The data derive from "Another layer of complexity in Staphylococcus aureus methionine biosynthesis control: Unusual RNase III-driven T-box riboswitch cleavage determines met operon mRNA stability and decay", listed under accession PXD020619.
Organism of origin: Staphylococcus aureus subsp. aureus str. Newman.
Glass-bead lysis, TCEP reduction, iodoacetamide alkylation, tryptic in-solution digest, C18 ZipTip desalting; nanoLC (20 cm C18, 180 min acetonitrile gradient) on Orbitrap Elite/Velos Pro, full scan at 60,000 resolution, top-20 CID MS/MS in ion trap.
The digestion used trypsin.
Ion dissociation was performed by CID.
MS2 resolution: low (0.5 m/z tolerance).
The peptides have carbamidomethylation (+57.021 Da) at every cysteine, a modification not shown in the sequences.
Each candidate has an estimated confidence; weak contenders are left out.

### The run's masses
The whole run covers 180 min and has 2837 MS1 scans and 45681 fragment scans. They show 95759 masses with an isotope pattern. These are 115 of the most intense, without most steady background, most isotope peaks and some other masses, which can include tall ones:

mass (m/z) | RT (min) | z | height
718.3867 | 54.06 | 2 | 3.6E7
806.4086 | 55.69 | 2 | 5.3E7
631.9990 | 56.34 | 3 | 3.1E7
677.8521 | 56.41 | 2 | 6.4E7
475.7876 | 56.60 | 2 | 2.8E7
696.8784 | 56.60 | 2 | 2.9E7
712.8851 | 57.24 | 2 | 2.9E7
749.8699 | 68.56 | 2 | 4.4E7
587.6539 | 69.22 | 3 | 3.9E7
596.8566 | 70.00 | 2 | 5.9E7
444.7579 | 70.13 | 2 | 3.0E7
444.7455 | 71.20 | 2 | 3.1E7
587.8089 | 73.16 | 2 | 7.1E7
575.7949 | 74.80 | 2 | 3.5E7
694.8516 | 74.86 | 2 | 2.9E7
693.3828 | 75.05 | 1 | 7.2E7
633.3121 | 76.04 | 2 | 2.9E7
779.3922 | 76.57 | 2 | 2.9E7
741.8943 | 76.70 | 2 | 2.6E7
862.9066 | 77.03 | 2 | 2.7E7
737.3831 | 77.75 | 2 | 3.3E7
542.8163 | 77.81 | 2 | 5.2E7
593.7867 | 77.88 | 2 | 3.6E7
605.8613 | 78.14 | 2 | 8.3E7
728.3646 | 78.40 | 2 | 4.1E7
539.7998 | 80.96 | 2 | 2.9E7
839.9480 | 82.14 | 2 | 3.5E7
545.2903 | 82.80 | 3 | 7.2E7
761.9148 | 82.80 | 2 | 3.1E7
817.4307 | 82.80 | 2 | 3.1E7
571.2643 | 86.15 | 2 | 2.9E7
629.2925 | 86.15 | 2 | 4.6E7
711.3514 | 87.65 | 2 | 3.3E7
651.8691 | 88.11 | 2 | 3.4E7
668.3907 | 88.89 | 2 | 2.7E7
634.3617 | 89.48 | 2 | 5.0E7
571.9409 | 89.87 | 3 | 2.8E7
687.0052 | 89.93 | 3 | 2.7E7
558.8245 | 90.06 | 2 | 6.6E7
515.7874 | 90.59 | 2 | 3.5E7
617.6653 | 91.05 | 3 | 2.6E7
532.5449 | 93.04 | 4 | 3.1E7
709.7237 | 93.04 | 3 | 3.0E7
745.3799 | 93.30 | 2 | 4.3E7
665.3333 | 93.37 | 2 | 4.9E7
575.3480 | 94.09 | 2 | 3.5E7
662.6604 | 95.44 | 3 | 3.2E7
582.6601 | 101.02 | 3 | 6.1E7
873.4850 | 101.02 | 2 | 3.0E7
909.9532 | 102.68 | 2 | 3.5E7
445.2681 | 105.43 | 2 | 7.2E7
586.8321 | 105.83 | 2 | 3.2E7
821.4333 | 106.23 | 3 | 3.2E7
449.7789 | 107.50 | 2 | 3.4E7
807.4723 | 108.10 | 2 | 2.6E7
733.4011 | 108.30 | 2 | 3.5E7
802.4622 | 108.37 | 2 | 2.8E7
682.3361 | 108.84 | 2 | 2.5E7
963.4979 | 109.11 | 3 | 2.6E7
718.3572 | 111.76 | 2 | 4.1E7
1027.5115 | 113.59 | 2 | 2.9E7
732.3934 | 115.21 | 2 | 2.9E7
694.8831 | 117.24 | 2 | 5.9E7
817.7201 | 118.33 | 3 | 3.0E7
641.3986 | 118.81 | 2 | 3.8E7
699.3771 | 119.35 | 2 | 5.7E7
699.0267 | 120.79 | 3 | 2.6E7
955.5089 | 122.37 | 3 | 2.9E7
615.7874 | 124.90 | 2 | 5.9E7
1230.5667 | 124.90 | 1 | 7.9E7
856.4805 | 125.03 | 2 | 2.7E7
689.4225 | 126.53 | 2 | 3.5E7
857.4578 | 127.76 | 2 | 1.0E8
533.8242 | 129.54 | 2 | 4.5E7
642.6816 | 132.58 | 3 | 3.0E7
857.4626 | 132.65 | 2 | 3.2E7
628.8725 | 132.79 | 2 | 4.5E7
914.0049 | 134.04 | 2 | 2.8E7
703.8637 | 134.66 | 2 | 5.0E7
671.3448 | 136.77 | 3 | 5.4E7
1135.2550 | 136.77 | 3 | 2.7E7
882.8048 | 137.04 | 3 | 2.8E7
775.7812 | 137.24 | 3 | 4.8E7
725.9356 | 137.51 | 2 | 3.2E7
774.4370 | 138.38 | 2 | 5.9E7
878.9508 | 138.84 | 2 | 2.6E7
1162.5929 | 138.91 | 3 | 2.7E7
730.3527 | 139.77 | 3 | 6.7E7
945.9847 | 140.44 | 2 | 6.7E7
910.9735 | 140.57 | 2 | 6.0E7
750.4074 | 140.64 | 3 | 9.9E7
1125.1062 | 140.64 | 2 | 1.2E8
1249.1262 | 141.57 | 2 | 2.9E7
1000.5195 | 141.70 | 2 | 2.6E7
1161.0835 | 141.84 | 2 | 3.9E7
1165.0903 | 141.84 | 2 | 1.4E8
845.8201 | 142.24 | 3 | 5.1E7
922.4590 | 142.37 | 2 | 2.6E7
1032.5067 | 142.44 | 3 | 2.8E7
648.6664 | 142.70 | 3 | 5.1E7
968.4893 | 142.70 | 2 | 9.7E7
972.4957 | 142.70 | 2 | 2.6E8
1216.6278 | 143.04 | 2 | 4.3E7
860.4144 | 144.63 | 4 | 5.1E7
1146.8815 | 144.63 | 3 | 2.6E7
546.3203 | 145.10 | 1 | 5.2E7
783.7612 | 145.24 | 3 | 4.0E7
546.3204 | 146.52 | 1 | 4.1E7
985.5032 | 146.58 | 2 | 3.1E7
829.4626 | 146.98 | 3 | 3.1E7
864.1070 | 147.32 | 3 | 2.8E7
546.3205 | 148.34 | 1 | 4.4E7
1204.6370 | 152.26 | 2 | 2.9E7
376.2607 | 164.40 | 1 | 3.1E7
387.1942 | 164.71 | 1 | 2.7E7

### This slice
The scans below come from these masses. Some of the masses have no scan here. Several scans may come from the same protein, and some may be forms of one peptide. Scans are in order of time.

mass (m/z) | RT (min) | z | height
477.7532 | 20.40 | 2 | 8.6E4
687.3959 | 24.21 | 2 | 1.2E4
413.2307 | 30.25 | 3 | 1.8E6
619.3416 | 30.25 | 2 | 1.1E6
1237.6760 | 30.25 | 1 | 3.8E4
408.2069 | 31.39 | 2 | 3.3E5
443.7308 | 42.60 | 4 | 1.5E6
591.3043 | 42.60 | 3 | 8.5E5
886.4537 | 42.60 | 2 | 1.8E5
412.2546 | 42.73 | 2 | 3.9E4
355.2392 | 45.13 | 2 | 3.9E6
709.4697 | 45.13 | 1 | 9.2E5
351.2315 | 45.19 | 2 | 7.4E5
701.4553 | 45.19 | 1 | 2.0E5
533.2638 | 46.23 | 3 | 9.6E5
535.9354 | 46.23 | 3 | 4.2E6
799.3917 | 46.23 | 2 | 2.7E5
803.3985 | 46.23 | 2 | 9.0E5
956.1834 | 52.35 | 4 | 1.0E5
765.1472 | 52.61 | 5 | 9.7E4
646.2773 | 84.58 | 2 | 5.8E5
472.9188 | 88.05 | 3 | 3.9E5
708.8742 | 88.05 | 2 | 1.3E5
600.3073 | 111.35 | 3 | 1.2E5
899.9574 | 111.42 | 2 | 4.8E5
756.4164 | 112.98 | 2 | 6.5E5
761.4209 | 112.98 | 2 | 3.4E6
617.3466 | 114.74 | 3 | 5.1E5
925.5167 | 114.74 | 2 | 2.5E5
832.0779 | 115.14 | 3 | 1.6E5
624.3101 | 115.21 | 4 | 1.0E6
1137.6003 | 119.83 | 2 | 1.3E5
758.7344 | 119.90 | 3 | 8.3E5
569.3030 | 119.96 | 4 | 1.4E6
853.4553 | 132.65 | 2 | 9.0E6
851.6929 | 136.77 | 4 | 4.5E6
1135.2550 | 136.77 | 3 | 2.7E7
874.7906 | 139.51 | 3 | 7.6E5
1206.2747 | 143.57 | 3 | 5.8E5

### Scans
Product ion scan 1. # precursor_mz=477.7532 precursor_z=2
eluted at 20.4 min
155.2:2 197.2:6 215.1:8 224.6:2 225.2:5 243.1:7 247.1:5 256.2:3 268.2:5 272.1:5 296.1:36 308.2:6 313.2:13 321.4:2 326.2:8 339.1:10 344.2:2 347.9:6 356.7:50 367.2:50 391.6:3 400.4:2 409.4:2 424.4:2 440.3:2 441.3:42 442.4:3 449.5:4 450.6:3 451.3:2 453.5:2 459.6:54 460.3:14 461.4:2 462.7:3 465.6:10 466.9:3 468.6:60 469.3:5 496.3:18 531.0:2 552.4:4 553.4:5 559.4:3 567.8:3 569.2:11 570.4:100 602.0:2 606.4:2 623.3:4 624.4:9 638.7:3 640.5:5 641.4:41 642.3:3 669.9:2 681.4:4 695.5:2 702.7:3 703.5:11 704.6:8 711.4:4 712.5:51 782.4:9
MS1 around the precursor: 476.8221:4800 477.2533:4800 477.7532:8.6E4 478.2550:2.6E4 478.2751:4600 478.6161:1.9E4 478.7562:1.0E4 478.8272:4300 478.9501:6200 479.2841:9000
Interpreted peaks: 155.2 y1 +K(+8.01), 256.2 y2 +T, 313.2 y3 +G, 441.3 y4 +Q, 570.4 y5 +E, 641.4 y6 +A, 712.5 y7 +A, 356.7 y7^2+, 243.1 b2 +EI, 552.4 y5-H2O, 553.4 y5-NH3, 623.3 y6-H2O, 225.2 b2-H2O, 367.2 b4-H2O, 496.3 b5-H2O, 681.4 b7-H2O, 782.4 b8-H2O, 215.1 a2, 624.4 b6-H2O or y6-NH3, 468.6 p-H2O^2+, 442.4 y4 isotope
First choice: EIAAEQGTK(+8.01) - very strong, 99%
From: Dihydrolipoyllysine-residue acetyltransferase component of pyruvate dehydrogenase complex (pdhC, Q59821)

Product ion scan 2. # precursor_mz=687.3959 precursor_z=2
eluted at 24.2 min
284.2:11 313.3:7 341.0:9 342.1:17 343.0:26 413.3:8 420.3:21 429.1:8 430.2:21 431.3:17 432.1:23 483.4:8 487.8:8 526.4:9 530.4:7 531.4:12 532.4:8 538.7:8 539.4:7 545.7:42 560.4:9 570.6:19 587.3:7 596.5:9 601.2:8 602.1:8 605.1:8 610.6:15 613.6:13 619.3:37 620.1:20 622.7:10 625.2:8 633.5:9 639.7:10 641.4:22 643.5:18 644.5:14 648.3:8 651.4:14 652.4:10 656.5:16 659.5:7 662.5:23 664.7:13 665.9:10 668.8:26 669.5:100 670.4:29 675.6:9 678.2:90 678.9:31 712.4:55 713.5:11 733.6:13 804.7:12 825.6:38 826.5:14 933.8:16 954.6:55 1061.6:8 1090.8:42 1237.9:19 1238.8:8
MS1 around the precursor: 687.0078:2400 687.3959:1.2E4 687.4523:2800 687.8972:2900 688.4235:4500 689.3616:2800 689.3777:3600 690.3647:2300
Against scan 1, this peptide measures about 419.29 Da heavier. Shared peaks include that scan's y3, y5, y6 and y7. Shifted by that mass: that scan's b2 to 662.5 (b5 here).
Interpreted peaks: 313.3 y3 +GTK(+8.01), 570.6 y5 +EQ, 641.4 y6 +A, 712.4 y7 +A, 825.6 y8 +I, 413.3 y8^2+, 954.6 y9 +E, 1090.8 y10 +K(+8.01), 545.7 y10^2+, 1237.9 y11 +F, 619.3 y11^2+, 284.2 b2 +K(+8.01)F, 420.3 b3 +K(+8.01), 662.5 b5 +EI, 733.6 b6 +A, 804.7 b7 +A, 933.8 b8 +E, 1061.6 b9 +Q, 531.4 b4-H2O, 610.6 b11^2+ or y11-H2O^2+, 678.2 p-H2O^2+, 713.5 y7 isotope, 826.5 y8 isotope, 1238.8 y11 isotope
First choice: K(+8.01)FK(+8.01)EIAAEQGTK(+8.01) - very strong, 99%
From: Dihydrolipoyllysine-residue acetyltransferase component of pyruvate dehydrogenase complex (pdhC, Q59821)

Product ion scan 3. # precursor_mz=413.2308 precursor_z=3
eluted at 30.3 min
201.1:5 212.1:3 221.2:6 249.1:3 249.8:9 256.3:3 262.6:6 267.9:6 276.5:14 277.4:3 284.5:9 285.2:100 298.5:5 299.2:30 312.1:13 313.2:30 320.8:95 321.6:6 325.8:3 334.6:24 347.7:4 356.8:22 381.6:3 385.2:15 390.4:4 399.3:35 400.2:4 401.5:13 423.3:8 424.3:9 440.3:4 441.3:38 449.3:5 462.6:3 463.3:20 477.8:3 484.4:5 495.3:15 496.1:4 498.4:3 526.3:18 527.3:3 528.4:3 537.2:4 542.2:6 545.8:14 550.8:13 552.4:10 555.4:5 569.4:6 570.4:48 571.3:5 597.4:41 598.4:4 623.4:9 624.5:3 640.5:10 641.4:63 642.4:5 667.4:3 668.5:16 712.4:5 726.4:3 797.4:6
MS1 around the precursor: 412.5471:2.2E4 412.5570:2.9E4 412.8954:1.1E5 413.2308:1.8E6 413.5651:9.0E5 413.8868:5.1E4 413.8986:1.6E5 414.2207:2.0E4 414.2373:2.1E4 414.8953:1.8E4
Compared with scan 2, this peptide measures about 136.11 Da lighter. Recurring here: that scan's y3, y5, y6, y7 and y10^2+. Shifted by that mass: that scan's b5 to 526.3 (b4 here), b6 to 597.4 (b5 here), b7 to 668.5 (b6 here), b8 to 797.4 (b7 here).
Interpreted peaks: 313.2 y3 +GTK(+8.01), 441.3 y4 +Q, 570.4 y5 +E, 641.4 y6 +A, 712.4 y7 +A, 356.8 y7^2+, 477.8 y9^2+ +EI, 545.8 y10^2+ +K(+8.01), 526.3 b4, 597.4 b5 +A, 299.2 b5^2+, 668.5 b6 +A, 334.6 b6^2+, 797.4 b7 +E, 399.3 b7^2+, 463.3 b8^2+ +Q, 423.3 y4-H2O, 424.3 y4-NH3, 527.3 b4 isotope, 571.3 y5 isotope, 598.4 b5 isotope, 642.4 y6 isotope
First choice: FK(+8.01)EIAAEQGTK(+8.01) - very strong, 99%
From: Dihydrolipoyllysine-residue acetyltransferase component of pyruvate dehydrogenase complex (pdhC, Q59821)

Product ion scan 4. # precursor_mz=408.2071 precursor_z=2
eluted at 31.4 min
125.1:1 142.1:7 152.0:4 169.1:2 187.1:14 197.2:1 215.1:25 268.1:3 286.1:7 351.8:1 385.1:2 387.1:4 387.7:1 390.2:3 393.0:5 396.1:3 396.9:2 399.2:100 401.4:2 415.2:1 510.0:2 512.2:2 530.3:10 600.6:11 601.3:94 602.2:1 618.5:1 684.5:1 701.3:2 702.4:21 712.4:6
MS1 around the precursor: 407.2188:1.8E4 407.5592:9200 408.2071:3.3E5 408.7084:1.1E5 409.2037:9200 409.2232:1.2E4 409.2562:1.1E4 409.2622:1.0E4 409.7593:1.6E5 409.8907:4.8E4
Interpreted peaks: 415.2 y3 +EMK(+8.01), 601.3 y5 +AD, 702.4 y6 +T, 215.1 b2 +LT, 197.2 b2-H2O, 187.1 a2, 530.3 y4 or b5, 399.2 p-H2O^2+, 602.2 y5 isotope
First choice: LTADEMK(+8.01) - very strong, 99%
From: Dihydrolipoyllysine-residue acetyltransferase component of pyruvate dehydrogenase complex (pdhC, Q59821)

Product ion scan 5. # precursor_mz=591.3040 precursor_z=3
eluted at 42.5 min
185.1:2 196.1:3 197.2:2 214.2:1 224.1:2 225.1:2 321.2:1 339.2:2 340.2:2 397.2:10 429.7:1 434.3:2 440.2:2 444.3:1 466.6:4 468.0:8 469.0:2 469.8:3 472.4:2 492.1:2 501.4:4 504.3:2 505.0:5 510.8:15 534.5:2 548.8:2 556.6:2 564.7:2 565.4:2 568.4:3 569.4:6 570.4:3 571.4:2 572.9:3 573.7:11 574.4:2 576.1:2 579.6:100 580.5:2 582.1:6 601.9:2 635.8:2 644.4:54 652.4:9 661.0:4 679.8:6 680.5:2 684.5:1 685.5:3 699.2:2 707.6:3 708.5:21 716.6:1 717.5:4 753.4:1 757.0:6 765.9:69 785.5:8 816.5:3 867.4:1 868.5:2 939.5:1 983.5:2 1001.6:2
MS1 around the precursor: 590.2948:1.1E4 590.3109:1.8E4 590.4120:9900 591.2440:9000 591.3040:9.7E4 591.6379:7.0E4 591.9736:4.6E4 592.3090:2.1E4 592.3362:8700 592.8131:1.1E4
Interpreted peaks: 434.3 y3 +IK(+8.01)R(+10.01), 685.5 y5 +NH, 816.5 y6 +M, 501.4 y8^2+ +NA, 565.4 y9^2+ +Q, 644.4 y11^2+ +TG, 679.8 y12^2+ +A, 708.5 y13^2+ +G, 765.9 y14^2+ +D, 225.1 b2-NH3, 339.2 b3-H2O, 397.2 b4-NH3, 468.0 b5-NH3, 568.4 b6-H2O, 469.8 b10-H2O^2+, 469.0 b5-NH3 isotope
First choice: QIDGATGQNAMNHIK(+8.01)R(+10.01) - very strong, 99%
From: Dihydrolipoyllysine-residue acetyltransferase component of pyruvate dehydrogenase complex (pdhC, Q59821)

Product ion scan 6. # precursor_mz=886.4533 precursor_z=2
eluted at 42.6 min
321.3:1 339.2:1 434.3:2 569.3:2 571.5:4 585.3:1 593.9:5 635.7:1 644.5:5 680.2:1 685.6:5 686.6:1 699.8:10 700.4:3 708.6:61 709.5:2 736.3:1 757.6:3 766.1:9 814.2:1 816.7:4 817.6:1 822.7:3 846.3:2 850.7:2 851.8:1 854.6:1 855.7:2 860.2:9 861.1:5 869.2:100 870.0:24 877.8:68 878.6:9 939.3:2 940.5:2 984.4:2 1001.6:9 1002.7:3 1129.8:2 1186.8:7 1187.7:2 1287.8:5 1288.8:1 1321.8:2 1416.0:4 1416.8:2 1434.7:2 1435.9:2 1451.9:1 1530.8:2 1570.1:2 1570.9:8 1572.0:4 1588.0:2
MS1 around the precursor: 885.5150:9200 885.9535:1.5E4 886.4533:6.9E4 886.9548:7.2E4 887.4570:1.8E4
Same neutral mass as scan 5, at another charge and at about the same time. The peaks in common include that scan's y3, y5, y6, y11^2+, y13^2+ and y14^2+.
Interpreted peaks: 434.3 y3 +IK(+8.01)R(+10.01), 571.5 y4 +H, 685.6 y5 +N, 816.7 y6 +M, 1001.6 y8 +NA, 1186.8 y10 +GQ, 593.9 y10^2+, 1287.8 y11 +T, 644.5 y11^2+, 1416.0 y13 +GA, 708.6 y13^2+, 766.1 y14^2+ +D, 822.7 y15^2+ +I, 699.8 y13-H2O^2+, 569.3 b6-NH3, 1321.8 b13-NH3, 1434.7 b14-NH3, 1570.9 b15-NH3, 877.8 p-H2O^2+, 686.6 y5 isotope, 817.6 y6 isotope, 1002.7 y8 isotope, 1187.7 y10 isotope, 1288.8 y11 isotope, 1416.8 y13 isotope, 1435.9 b14-NH3 isotope, 1572.0 b15-NH3 isotope
First choice: QIDGATGQNAMNHIK(+8.01)R(+10.01) - very strong, 99%
From: Dihydrolipoyllysine-residue acetyltransferase component of pyruvate dehydrogenase complex (pdhC, Q59821)

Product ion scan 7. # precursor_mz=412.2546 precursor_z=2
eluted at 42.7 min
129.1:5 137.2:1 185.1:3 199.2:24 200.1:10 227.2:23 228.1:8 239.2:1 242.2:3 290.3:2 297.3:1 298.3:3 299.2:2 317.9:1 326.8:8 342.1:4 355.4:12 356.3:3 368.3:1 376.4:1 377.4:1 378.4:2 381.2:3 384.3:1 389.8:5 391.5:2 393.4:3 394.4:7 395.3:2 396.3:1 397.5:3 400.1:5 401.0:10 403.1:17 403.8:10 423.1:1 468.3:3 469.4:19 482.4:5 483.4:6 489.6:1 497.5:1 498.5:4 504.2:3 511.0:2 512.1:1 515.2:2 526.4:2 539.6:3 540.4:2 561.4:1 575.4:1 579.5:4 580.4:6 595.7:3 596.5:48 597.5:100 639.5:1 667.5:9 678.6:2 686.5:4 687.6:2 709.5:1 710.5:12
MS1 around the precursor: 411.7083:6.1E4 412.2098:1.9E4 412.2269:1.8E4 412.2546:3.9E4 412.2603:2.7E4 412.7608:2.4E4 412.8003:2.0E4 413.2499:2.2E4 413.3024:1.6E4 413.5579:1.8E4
Interpreted peaks: 355.4 y3 +AEK(+8.01), 468.3 y4 +L, 597.5 y5 +E, 710.5 y6 +I, 227.2 b2 +LI, 469.4 b4 +EL, 579.5 y5-H2O, 580.4 y5-NH3, 199.2 a2
First choice: LIELAEK(+8.01) - strong, 95%
From: Acetyltransferase, GNAT family protein (NWMN_2271, A0A0H3KES1)

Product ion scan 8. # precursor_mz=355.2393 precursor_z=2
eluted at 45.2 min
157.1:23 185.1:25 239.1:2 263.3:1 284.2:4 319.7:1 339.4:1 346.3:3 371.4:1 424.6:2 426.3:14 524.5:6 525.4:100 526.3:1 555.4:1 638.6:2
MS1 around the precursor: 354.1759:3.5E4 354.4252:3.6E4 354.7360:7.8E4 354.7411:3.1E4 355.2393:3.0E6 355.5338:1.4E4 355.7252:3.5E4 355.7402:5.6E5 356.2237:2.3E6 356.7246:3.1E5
Interpreted peaks: 426.3 y4, 525.4 y5 +V, 185.1 b2 +AL, 284.2 b3 +V, 371.4 b4 +S, 555.4 b6 +AL, 157.1 a2, 346.3 p-H2O^2+, 526.3 y5 isotope
First choice: ALVSALK(+8.01) - very strong, 99%
From: Dihydrolipoyllysine-residue acetyltransferase component of pyruvate dehydrogenase complex (pdhC, Q59821)

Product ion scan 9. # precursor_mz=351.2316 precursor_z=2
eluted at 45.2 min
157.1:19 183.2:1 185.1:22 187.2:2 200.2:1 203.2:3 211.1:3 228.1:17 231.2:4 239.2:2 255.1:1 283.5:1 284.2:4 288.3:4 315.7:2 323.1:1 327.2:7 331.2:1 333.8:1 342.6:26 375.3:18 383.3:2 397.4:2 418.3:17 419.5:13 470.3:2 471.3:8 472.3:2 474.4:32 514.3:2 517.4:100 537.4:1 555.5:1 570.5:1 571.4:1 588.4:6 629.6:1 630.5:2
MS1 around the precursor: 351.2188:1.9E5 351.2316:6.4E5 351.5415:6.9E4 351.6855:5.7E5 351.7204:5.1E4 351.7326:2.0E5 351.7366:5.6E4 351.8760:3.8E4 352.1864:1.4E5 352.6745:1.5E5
Relative to scan 8, this peptide measures about 8.02 Da lighter. Recurring here: that scan's b2 and b3. Shifted by that mass: scan 8's y4 to 418.3, y5 to 517.4.
Interpreted peaks: 418.3 y4, 517.4 y5 +V, 185.1 b2 +AL, 284.2 b3 +V, 157.1 a2, 342.6 p-H2O^2+
First choice: ALVSALK - very strong, 98%
From: Dihydrolipoyllysine-residue acetyltransferase component of pyruvate dehydrogenase complex (pdhC, Q59821)

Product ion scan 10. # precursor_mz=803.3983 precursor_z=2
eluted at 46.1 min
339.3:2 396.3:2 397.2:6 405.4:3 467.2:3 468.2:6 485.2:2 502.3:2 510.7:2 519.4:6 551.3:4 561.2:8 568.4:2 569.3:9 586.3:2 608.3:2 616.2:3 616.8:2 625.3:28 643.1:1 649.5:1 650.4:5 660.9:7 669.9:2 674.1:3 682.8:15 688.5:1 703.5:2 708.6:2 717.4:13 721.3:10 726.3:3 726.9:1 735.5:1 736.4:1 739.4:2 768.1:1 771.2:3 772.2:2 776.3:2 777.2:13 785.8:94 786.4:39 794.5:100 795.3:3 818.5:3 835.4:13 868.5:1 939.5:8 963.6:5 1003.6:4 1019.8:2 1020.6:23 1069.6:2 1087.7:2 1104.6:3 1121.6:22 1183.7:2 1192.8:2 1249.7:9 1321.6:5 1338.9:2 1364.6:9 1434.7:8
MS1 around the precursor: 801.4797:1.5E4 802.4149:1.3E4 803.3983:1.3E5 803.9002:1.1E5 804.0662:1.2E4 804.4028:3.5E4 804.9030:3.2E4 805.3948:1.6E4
Relative to scan 5, the neutral mass is about 166.11 Da lighter. Shifted by that mass, divided by the ion's charge: scan 5's y5 to 519.4 (y4 here), y6 to 650.4 (y5 here), y11^2+ to 561.2 (y10^2+ here), y14^2+ to 682.8 (y13^2+ here).
Interpreted peaks: 405.4 y3 +HIK(+8.01), 519.4 y4 +N, 650.4 y5 +M, 721.3 y6 +A, 835.4 y7 +N, 963.6 y8 +Q, 1020.6 y9 +G, 1121.6 y10 +T, 561.2 y10^2+, 1249.7 y12 +GA, 1364.6 y13 +D, 682.8 y13^2+, 739.4 y14^2+ +I, 1087.7 b11, 669.9 b13^2+ +NH, 818.5 y7-NH3, 1003.6 y9-NH3, 1104.6 y10-NH3, 396.3 b4-H2O, 397.2 b4-NH3, 467.2 b5-H2O, 468.2 b5-NH3, 568.4 b6-H2O, 569.3 b6-NH3, 939.5 b10-NH3, 1321.6 b13-NH3, 1434.7 b14-NH3, 717.4 b14-H2O^2+, 625.3 b7-H2O or y12^2+, 794.5 p-H2O^2+
First choice: QIDGATGQNAMNHIK(+8.01) - very strong, 99%
From: Dihydrolipoyllysine-residue acetyltransferase component of pyruvate dehydrogenase complex (pdhC, Q59821)

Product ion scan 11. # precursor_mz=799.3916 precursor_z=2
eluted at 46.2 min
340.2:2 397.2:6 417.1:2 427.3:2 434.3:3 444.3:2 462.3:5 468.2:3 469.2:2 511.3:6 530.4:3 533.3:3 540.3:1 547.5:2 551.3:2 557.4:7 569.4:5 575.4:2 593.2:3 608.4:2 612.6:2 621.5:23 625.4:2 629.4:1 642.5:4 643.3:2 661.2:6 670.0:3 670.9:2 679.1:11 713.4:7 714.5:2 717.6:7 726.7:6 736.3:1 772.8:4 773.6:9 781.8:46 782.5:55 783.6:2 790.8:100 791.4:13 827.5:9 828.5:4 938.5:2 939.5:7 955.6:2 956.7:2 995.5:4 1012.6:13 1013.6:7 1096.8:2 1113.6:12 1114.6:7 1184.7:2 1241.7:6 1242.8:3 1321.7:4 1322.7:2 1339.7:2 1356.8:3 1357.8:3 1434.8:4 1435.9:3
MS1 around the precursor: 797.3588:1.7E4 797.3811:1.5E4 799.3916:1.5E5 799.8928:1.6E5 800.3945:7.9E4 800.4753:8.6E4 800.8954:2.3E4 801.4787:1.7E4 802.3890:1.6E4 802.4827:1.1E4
Compared with scan 10, the neutral mass is about 8.01 Da lighter. Shifted by that mass: that scan's y4 to 511.3, y5 to 642.5, y6 to 713.4, y7 to 827.5, y8 to 955.6.
Interpreted peaks: 511.3 y4, 642.5 y5 +M, 713.4 y6 +A, 827.5 y7 +N, 955.6 y8 +Q, 1012.6 y9 +G, 1113.6 y10 +T, 557.4 y10^2+, 1184.7 y11 +A, 1241.7 y12 +G, 621.5 y12^2+, 1356.8 y13 +D, 679.1 y13^2+, 995.5 y9-NH3, 340.2 b3-NH3, 397.2 b4-NH3, 468.2 b5-NH3, 569.4 b6-NH3, 939.5 b10-NH3, 1321.7 b13-NH3, 1434.8 b14-NH3, 790.8 p-H2O^2+, 714.5 y6 isotope, 828.5 y7 isotope, 1013.6 y9 isotope, 1114.6 y10 isotope, 1242.8 y12 isotope, 1322.7 b13-NH3 isotope, 1357.8 y13 isotope, 1435.9 b14-NH3 isotope
First choice: QIDGATGQNAMNHIK - very strong, 99%
From: Dihydrolipoyllysine-residue acetyltransferase component of pyruvate dehydrogenase complex (pdhC, Q59821)

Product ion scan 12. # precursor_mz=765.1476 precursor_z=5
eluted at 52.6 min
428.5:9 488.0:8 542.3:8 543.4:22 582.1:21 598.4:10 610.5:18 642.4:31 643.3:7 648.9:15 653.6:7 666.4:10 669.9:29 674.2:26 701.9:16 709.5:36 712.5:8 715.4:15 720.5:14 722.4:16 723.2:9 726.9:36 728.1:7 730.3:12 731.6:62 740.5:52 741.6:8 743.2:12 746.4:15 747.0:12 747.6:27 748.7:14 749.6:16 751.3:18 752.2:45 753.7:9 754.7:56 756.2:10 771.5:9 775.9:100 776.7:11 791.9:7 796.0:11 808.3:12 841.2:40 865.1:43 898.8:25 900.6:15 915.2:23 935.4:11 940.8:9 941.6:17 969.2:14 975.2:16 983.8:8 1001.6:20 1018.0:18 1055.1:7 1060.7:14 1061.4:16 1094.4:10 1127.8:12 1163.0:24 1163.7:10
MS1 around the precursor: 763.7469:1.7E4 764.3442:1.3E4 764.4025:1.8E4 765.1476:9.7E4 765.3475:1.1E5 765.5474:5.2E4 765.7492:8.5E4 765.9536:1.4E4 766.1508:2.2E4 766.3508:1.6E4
Interpreted peaks: 428.5 y3 +ENR(+10.01), 543.4 y4 +D, 642.4 y5 +V, 771.5 y6 +E, 900.6 y7 +E, 1001.6 y8 +T, 598.4 b11^2+, 915.2 b17^2+, 709.5 b20^3+ +PAE, 1127.8 b21^2+ +Q, 752.2 b21^3+, 775.9 b22^3+ +A, 841.2 b24^3+ +PV, 865.1 b25^3+ +A, 643.3 y5 isotope
First choice: GHDDDSSSK(+8.01)EEPAK(+8.01)EEAPAEQAPVATQTEEVDENR(+10.01) - very strong, 99%
From: Dihydrolipoyllysine-residue acetyltransferase component of pyruvate dehydrogenase complex (pdhC, Q59821)

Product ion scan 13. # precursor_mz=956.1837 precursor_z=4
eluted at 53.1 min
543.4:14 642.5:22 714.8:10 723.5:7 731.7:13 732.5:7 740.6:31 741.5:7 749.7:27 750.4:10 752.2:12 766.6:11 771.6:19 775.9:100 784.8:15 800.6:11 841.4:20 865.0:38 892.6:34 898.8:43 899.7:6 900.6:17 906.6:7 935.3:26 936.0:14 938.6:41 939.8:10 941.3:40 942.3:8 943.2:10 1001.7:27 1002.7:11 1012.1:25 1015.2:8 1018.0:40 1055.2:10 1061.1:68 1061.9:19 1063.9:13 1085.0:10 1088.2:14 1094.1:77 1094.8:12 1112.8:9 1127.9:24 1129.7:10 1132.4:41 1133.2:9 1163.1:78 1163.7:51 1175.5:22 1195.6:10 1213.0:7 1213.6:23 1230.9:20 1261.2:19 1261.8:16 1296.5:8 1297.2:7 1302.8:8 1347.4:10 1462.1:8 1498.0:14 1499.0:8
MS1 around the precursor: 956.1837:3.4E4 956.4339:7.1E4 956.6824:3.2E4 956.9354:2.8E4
Same neutral mass as scan 12, in a different charge state. Recurring here: that scan's b22^3+, b24^3+, b25^3+, y4, y5, y6, y7 and y8.
Interpreted peaks: 543.4 y4, 642.5 y5 +V, 771.6 y6 +E, 900.6 y7 +E, 1001.7 y8 +T, 1129.7 y9 +Q, 1498.0 y13, 749.7 y13^2+, 1195.6 b11, 750.4 b14^2+ +PAK(+8.01), 1063.9 b20^2+, 1127.9 b21^2+ +Q, 1163.1 b22^2+ +A, 775.9 b22^3+, 1261.2 b24^2+ +PV, 841.4 b24^3+, 865.0 b25^3+ +A, 1347.4 b26^2+ +T, 898.8 b26^3+, 941.3 b27^3+ +Q, 1462.1 b28^2+ +T, 1018.0 b29^3+ +E, 1061.1 b30^3+ +E, 1094.1 b31^3+ +V, 1132.4 b32^3+ +D, 1175.5 b33^3+ +E, 1213.6 b34^3+ or y10-NH3, 1002.7 y8 isotope, 1499.0 y13 isotope
First choice: GHDDDSSSK(+8.01)EEPAK(+8.01)EEAPAEQAPVATQTEEVDENR(+10.01) - very strong, 99%
From: Dihydrolipoyllysine-residue acetyltransferase component of pyruvate dehydrogenase complex (pdhC, Q59821)

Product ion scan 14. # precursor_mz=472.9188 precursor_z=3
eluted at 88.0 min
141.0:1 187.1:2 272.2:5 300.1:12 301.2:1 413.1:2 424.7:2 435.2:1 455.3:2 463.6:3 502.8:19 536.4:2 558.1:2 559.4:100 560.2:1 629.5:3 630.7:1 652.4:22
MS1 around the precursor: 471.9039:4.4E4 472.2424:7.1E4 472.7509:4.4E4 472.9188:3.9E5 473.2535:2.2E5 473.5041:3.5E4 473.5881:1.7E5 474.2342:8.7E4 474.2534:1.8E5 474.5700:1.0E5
Interpreted peaks: 502.8 y8^2+, 559.4 y9^2+ +L, 652.4 y10^2+ +W, 300.1 b2 +IW, 413.1 b3 +L, 272.2 a2
First choice: IWLGVWEHNPR(+10.01) - strong, 90%
From: Acetyltransferase, GNAT family protein (NWMN_2271, A0A0H3KES1)

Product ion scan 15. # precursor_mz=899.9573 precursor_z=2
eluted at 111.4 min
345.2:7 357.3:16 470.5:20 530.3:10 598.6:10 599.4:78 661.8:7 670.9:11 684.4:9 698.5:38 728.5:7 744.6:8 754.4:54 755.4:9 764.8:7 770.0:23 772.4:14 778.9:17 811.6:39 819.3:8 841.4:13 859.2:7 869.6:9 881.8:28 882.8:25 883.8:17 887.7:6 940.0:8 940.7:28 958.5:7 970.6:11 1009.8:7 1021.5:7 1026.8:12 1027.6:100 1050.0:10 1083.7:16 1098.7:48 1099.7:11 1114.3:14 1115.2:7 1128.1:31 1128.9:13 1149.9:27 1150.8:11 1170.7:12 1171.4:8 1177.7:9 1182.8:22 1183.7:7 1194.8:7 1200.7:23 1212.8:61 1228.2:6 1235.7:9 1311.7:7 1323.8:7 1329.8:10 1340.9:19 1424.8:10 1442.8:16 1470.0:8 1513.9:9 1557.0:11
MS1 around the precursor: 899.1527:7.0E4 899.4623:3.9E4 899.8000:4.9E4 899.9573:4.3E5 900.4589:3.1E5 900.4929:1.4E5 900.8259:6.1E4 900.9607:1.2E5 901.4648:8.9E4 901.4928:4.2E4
Interpreted peaks: 357.3 y3 +ATR(+10.01), 470.5 y4 +L, 599.4 y5 +E, 698.5 y6 +V, 811.6 y7 +L, 940.7 y8 +E, 1027.6 y9 +S, 1098.7 y10 +A, 1212.8 y11 +N, 1340.9 y12 +Q, 670.9 y12^2+, 1470.0 y13 +E, 1557.0 y14 +S, 778.9 y14^2+, 772.4 b7, 1200.7 b11, 1329.8 b12 +E, 1442.8 b13 +L, 1513.9 b14 +A, 1009.8 y9-H2O, 1194.8 y11-H2O, 1323.8 y12-NH3, 661.8 y12-H2O^2+, 770.0 y14-H2O^2+, 684.4 b6-NH3, 754.4 b7-H2O, 841.4 b8-H2O, 1311.7 b12-H2O, 1424.8 b13-H2O, 744.6 a7, 1099.7 y10 isotope
First choice: EISEQNASELVELATR(+10.01) - very strong, 99%
From: Acetyltransferase, GNAT family protein (NWMN_2271, A0A0H3KES1)

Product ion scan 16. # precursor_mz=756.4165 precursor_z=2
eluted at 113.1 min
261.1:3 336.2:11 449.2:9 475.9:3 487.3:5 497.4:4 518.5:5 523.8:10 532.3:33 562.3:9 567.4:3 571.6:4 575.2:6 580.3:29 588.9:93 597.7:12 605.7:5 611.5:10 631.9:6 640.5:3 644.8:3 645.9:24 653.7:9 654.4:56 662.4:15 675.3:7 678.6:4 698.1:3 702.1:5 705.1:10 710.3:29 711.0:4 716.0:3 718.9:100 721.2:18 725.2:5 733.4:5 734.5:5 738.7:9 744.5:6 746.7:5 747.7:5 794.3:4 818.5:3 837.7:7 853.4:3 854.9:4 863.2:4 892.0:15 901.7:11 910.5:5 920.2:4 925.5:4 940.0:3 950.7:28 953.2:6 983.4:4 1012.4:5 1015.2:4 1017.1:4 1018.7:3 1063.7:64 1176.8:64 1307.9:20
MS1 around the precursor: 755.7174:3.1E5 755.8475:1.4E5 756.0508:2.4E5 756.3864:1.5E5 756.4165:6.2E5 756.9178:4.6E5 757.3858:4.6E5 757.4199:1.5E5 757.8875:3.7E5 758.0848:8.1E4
Interpreted peaks: 336.2 y3 +MEG, 449.2 y4 +L, 562.3 y5 +L, 901.7 y8 +PEL, 497.4 b4, 611.5 b5 +N, 837.7 b7 +PE, 950.7 b8 +L, 1063.7 b9 +L, 532.3 b9^2+, 1176.8 b10 +L, 588.9 b10^2+, 1307.9 b11 +M, 654.4 b11^2+, 718.9 b12^2+ +E
First choice: RLLNNPELLLMEG - very strong, 99%
From: Dihydrolipoyllysine-residue acetyltransferase component of pyruvate dehydrogenase complex (pdhC, Q59821)

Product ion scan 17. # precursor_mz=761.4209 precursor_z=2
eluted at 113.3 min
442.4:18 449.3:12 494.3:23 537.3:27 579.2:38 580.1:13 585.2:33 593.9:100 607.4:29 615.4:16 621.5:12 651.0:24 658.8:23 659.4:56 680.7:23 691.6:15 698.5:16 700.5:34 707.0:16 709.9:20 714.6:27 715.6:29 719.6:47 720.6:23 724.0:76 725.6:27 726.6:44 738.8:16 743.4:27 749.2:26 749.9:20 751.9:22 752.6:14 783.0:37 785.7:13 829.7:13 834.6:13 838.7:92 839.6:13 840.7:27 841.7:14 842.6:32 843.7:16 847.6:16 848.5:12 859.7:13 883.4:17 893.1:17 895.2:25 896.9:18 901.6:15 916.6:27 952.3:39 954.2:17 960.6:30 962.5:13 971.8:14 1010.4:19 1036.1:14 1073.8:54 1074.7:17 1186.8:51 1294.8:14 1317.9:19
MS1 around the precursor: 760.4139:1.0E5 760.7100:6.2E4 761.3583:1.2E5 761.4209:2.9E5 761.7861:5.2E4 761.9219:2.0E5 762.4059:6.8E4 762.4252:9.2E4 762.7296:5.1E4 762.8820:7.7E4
Relative to scan 16, the neutral mass is about 10.01 Da heavier. The peaks in common include that scan's y4 and y8. Moved by the same mass: scan 16's b5 to 621.5, b7 to 847.6, b8 to 960.6, b9 to 1073.8, b10 to 1186.8.
Interpreted peaks: 449.3 y4, 901.6 y8, 621.5 b5, 847.6 b7 +PE, 960.6 b8 +L, 1073.8 b9 +L, 1186.8 b10 +L, 593.9 b10^2+, 1317.9 b11 +M, 659.4 b11^2+, 724.0 b12^2+ +E, 700.5 b6-H2O, 829.7 b7-H2O, 752.6 p-H2O^2+, 1074.7 b9 isotope
First choice: R(+10.01)LLNNPELLLMEG - very strong, 99%
From: Dihydrolipoyllysine-residue acetyltransferase component of pyruvate dehydrogenase complex (pdhC, Q59821)

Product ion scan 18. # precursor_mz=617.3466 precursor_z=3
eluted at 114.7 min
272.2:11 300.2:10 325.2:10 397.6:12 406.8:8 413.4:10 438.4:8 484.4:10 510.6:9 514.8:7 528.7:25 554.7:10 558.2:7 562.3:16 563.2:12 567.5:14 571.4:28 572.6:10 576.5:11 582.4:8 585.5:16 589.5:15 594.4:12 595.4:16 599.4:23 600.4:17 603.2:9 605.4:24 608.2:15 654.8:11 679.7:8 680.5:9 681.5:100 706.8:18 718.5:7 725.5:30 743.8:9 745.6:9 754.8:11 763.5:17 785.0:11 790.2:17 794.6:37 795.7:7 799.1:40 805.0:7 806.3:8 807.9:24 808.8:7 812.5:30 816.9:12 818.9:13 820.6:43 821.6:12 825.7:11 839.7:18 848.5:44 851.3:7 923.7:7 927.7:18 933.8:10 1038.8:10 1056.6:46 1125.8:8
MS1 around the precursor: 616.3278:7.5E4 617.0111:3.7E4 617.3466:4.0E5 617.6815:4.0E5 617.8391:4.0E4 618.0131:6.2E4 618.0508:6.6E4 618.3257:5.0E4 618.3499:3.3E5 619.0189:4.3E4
Interpreted peaks: 325.2 y3 +AVK(+8.01), 438.4 y4 +L, 567.5 y5 +E, 681.5 y6 +N, 794.6 y7 +I, 923.7 y8 +E, 1125.8 y10 +SD, 484.4 b4, 725.5 b6 +QI, 812.5 b7 +S, 406.8 b7^2+, 927.7 b8 +D, 1056.6 b9 +E, 585.5 b10^2+ +I, 763.5 b13^2+ +NEL, 799.1 b14^2+ +A, 848.5 b15^2+ +V, 805.0 y14-H2O^2+, 594.4 b5-H2O, 595.4 b5-NH3, 576.5 b10-H2O^2+, 790.2 b14-H2O^2+, 839.7 b15-H2O^2+, 795.7 y7 isotope
First choice: K(+8.01)SIFQISDEINELAVK(+8.01) - very strong, 99%
From: Dihydrolipoyllysine-residue acetyltransferase component of pyruvate dehydrogenase complex (pdhC, Q59821)

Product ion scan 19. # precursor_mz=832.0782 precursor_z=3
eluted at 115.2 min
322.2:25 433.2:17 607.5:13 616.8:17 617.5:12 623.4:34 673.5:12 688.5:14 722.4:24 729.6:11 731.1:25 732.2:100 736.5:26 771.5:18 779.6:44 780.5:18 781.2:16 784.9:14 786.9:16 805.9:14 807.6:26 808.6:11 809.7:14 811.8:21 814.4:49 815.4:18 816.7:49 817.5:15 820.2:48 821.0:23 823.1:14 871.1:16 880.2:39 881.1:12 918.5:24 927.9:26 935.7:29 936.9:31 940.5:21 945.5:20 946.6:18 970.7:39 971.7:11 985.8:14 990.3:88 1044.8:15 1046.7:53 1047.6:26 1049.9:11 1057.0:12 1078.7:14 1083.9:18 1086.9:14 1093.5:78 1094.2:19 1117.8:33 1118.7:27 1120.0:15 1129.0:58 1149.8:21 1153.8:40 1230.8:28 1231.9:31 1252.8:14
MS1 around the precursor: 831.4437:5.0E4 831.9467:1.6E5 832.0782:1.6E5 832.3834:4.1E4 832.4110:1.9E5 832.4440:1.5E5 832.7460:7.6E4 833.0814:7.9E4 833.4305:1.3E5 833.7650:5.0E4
Interpreted peaks: 322.2 y2 +HR(+10.01), 623.4 y4 +WD, 736.5 y5 +L, 807.6 y6 +A, 935.7 y7 +Q, 1149.8 y9 +DV, 1044.8 y17^2+, 1093.5 y18^2+ +P, 1129.0 y19^2+ +A, 616.8 b11^2+, 673.5 b12^2+ +I, 731.1 b13^2+ +D, 880.2 b16^2+ +VQA, 936.9 b17^2+ +L, 871.1 b16-H2O^2+, 808.6 y6 isotope
First choice: HTAPHVTLMDEIDVQALWDHR(+10.01) - very strong, 99%
From: Dihydrolipoyllysine-residue acetyltransferase component of pyruvate dehydrogenase complex (pdhC, Q59821)

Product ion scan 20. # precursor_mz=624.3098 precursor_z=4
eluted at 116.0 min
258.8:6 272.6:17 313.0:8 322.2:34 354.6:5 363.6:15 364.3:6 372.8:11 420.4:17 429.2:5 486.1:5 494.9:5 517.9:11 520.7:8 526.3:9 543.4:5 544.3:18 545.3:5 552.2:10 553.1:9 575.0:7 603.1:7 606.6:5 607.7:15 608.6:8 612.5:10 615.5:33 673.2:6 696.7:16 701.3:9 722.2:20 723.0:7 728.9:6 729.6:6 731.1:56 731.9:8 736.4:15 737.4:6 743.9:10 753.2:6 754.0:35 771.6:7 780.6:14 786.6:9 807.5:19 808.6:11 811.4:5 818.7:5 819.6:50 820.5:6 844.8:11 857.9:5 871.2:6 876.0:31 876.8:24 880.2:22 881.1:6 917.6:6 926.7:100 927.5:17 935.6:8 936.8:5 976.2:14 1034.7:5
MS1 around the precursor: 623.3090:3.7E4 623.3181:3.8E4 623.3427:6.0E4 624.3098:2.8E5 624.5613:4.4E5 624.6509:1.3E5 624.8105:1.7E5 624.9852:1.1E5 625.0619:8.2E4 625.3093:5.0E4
Same neutral mass as scan 19, at another charge. The peaks in common include scan 19's b13^2+, b16^2+, y2, y5, y6 and y7.
Interpreted peaks: 322.2 y2 +HR(+10.01), 736.4 y5 +LWD, 807.5 y6 +A, 935.6 y7 +Q, 1034.7 y8 +V, 517.9 y8^2+, 754.0 y12^2+, 819.6 y13^2+ +M, 876.0 y14^2+ +L, 926.7 y15^2+ +T, 976.2 y16^2+ +V, 786.6 y20^3+, 544.3 b5, 272.6 b5^2+, 372.8 b7^2+ +VT, 494.9 b9^2+ +LM, 552.2 b10^2+ +D, 731.1 b13^2+ +EID, 780.6 b14^2+ +V, 844.8 b15^2+ +Q, 880.2 b16^2+ +A, 526.3 b5-H2O, 722.2 b13-H2O^2+, 696.7 y11^2+ or y17^3+, 545.3 b5 isotope, 737.4 y5 isotope, 808.6 y6 isotope
First choice: HTAPHVTLMDEIDVQALWDHR(+10.01) - very strong, 99%
From: Dihydrolipoyllysine-residue acetyltransferase component of pyruvate dehydrogenase complex (pdhC, Q59821)

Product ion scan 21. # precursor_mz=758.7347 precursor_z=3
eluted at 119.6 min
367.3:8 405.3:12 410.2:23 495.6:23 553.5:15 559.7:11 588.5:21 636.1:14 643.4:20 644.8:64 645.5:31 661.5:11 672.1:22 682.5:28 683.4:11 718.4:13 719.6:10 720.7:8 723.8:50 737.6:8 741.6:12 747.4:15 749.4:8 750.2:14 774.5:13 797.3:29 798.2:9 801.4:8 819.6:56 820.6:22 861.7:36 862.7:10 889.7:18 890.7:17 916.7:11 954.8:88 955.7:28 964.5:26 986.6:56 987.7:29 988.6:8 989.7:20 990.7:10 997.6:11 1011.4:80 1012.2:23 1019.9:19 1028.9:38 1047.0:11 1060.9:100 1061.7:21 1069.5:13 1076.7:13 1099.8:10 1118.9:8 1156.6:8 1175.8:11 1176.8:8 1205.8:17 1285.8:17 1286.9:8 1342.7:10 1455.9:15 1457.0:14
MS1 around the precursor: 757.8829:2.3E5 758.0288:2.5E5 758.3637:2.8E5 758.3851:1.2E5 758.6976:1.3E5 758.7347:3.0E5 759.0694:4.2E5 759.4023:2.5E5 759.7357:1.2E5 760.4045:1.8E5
Interpreted peaks: 367.3 y3 +IVK(+8.01), 553.5 y5 +GE, 682.5 y6 +E, 819.6 y7 +H, 989.7 y9 +GI, 1175.8 y11 +GE, 588.5 y11^2+, 644.8 y12^2+ +I, 964.5 y17^2+, 1028.9 y18^2+ +E, 661.5 b5, 774.5 b6 +L, 986.6 b8 +PD, 1099.8 b9 +I, 1156.6 b10 +G, 1285.8 b11 +E, 1342.7 b12 +G, 672.1 b12^2+, 1455.9 b13 +I, 797.3 b14^2+ +H, 861.7 b15^2+ +E, 954.8 b17^2+ +GE, 1011.4 b18^2+ +I, 1060.9 b19^2+ +V, 683.4 y6 isotope, 820.6 y7 isotope, 987.7 b8 isotope, 990.7 y9 isotope, 1176.8 y11 isotope, 1286.9 b11 isotope, 1457.0 b13 isotope
First choice: AFEFR(+10.01)LPDIGEGIHEGEIVK(+8.01) - very strong, 99%
From: Dihydrolipoyllysine-residue acetyltransferase component of pyruvate dehydrogenase complex (pdhC, Q59821)

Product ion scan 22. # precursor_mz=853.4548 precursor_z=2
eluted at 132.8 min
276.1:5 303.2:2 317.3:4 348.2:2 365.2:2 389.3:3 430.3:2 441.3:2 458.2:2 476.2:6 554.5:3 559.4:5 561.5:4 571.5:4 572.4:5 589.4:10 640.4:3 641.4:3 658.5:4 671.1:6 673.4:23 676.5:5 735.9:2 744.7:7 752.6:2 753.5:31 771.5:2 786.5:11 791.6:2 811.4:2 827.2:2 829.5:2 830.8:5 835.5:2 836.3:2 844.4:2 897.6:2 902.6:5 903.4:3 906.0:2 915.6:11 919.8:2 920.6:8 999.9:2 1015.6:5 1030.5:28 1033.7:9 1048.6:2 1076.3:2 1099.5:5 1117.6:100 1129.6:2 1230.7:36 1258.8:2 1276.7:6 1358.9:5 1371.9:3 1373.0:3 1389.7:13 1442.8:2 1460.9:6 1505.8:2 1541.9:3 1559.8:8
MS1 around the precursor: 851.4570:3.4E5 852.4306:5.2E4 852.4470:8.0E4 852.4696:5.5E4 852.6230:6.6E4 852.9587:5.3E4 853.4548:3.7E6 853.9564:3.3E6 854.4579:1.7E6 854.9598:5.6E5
Interpreted peaks: 317.3 y3 +AVK, 430.3 y4 +L, 559.4 y5 +E, 673.4 y6 +N, 786.5 y7 +I, 915.6 y8 +E, 1030.5 y9 +D, 1117.6 y10 +S, 1230.7 y11 +I, 1358.9 y12 +Q, 1505.8 y13 +F, 753.5 y13^2+, 348.2 b3 +SIF, 476.2 b4 +Q, 589.4 b5 +I, 676.5 b6 +S, 920.6 b8 +DE, 1033.7 b9 +I, 1276.7 b11 +NE, 1389.7 b12 +L, 1460.9 b13 +A, 1559.8 b14 +V, 897.6 y8-H2O, 1099.5 y10-H2O, 571.5 b5-H2O, 572.4 b5-NH3, 658.5 b6-H2O, 902.6 b8-H2O, 1015.6 b9-H2O, 1129.6 b10-H2O, 1442.8 b13-H2O, 1541.9 b14-H2O, 561.5 a5
First choice: SIFQISDEINELAVK - very strong, 99%
From: Dihydrolipoyllysine-residue acetyltransferase component of pyruvate dehydrogenase complex (pdhC, Q59821)

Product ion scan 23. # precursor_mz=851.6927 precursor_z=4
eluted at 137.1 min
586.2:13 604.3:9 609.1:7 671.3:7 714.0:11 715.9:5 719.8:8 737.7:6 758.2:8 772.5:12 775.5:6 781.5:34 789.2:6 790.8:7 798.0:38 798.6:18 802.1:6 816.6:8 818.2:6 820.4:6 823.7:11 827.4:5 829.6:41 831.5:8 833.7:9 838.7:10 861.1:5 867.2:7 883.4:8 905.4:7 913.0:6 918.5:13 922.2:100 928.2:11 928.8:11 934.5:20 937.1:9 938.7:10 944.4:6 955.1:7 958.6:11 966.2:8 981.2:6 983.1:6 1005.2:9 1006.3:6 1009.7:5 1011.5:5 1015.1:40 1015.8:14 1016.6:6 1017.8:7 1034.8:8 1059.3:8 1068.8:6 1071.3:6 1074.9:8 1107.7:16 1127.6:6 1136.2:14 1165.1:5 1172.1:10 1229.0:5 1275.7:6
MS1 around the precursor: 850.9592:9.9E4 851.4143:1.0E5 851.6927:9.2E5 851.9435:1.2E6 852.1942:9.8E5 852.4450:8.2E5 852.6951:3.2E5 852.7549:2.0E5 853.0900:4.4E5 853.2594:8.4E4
Interpreted peaks: 1034.8 y10, 798.0 y15^2+, 922.2 y17^2+ +FT, 1015.1 y18^2+ +W, 1107.7 y20^2+ +GQ, 1136.2 y21^2+ +G, 1172.1 y22^2+ +A, 829.6 y24^3+ +GS, 934.5 y27^3+ +SNI, 604.3 b6, 918.5 b9 +SNI, 781.5 b16^2+, 772.5 b16-H2O^2+, 586.2 b6-H2O or y11^2+
First choice: GATCTISNIGSAGGQWFTPVINHPEVAILGIGR(+10.01) - very strong, 99%
From: Dihydrolipoyllysine-residue acetyltransferase component of pyruvate dehydrogenase complex (pdhC, Q59821)

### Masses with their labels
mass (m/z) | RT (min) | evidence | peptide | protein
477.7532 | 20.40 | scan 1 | EIAAEQGTK(+8.01) | pdhC
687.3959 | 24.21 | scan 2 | K(+8.01)FK(+8.01)EIAAEQGTK(+8.01) | pdhC
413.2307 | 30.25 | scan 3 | FK(+8.01)EIAAEQGTK(+8.01) | pdhC
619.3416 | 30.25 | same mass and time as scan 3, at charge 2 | FK(+8.01)EIAAEQGTK(+8.01) | pdhC
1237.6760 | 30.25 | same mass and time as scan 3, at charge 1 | FK(+8.01)EIAAEQGTK(+8.01) | pdhC
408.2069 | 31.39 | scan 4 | LTADEMK(+8.01) | pdhC
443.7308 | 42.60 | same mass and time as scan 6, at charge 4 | QIDGATGQNAMNHIK(+8.01)R(+10.01) | pdhC
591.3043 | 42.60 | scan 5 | QIDGATGQNAMNHIK(+8.01)R(+10.01) | pdhC
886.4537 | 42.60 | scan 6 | QIDGATGQNAMNHIK(+8.01)R(+10.01) | pdhC
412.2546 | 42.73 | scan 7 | LIELAEK(+8.01) | Acetyltransferase, GNAT family protein (A0A0H3KES1)
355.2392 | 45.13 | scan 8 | ALVSALK(+8.01) | pdhC
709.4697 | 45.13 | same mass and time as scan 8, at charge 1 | ALVSALK(+8.01) | pdhC
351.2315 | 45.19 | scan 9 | ALVSALK | pdhC
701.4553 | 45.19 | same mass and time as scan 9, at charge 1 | ALVSALK | pdhC
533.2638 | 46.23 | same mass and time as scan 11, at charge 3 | QIDGATGQNAMNHIK | pdhC
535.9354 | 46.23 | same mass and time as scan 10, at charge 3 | QIDGATGQNAMNHIK(+8.01) | pdhC
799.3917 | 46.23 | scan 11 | QIDGATGQNAMNHIK | pdhC
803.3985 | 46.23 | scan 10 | QIDGATGQNAMNHIK(+8.01) | pdhC
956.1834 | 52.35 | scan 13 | GHDDDSSSK(+8.01)EEPAK(+8.01)EEAPAEQAPVATQTEEVDENR(+10.01) | pdhC
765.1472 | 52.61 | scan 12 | GHDDDSSSK(+8.01)EEPAK(+8.01)EEAPAEQAPVATQTEEVDENR(+10.01) | pdhC
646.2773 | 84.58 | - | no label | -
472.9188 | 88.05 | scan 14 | IWLGVWEHNPR(+10.01) | Acetyltransferase, GNAT family protein (A0A0H3KES1)
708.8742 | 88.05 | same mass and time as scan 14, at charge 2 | IWLGVWEHNPR(+10.01) | Acetyltransferase, GNAT family protein (A0A0H3KES1)
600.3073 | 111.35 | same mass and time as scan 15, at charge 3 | EISEQNASELVELATR(+10.01) | Acetyltransferase, GNAT family protein (A0A0H3KES1)
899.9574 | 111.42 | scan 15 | EISEQNASELVELATR(+10.01) | Acetyltransferase, GNAT family protein (A0A0H3KES1)
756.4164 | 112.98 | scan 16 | RLLNNPELLLMEG | pdhC
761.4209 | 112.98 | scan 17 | R(+10.01)LLNNPELLLMEG | pdhC
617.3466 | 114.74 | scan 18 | K(+8.01)SIFQISDEINELAVK(+8.01) | pdhC
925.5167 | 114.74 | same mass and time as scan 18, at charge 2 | K(+8.01)SIFQISDEINELAVK(+8.01) | pdhC
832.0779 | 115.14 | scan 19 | HTAPHVTLMDEIDVQALWDHR(+10.01) | pdhC
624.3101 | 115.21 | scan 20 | HTAPHVTLMDEIDVQALWDHR(+10.01) | pdhC
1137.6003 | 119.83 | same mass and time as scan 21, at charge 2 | AFEFR(+10.01)LPDIGEGIHEGEIVK(+8.01) | pdhC
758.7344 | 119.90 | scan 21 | AFEFR(+10.01)LPDIGEGIHEGEIVK(+8.01) | pdhC
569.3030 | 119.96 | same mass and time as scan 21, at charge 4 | AFEFR(+10.01)LPDIGEGIHEGEIVK(+8.01) | pdhC
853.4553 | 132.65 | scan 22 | SIFQISDEINELAVK | pdhC
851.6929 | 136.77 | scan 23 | GATCTISNIGSAGGQWFTPVINHPEVAILGIGR(+10.01) | pdhC
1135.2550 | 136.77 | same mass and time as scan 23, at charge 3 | GATCTISNIGSAGGQWFTPVINHPEVAILGIGR(+10.01) | pdhC
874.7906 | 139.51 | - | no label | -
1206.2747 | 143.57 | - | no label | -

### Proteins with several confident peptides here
- Scans 1, 2, 3, 4, 5, 6, 8, 9, 10, 11, 12, 13, 16, 17, 18, 19, 20, 21, 22 and 23: 14 peptides of Dihydrolipoyllysine-residue acetyltransferase component of pyruvate dehydrogenase complex (pdhC, Q59821). These scans cover residues 2-21, 88-122, 221-241, 243-254, 264-270, 315-330, 336-375 and 403-430 of its 430 residues.
- Scans 7, 14 and 15: 3 peptides of Acetyltransferase, GNAT family protein (NWMN_2271, A0A0H3KES1). These scans cover residues 7-22, 111-117 and 127-137 of its 171 residues.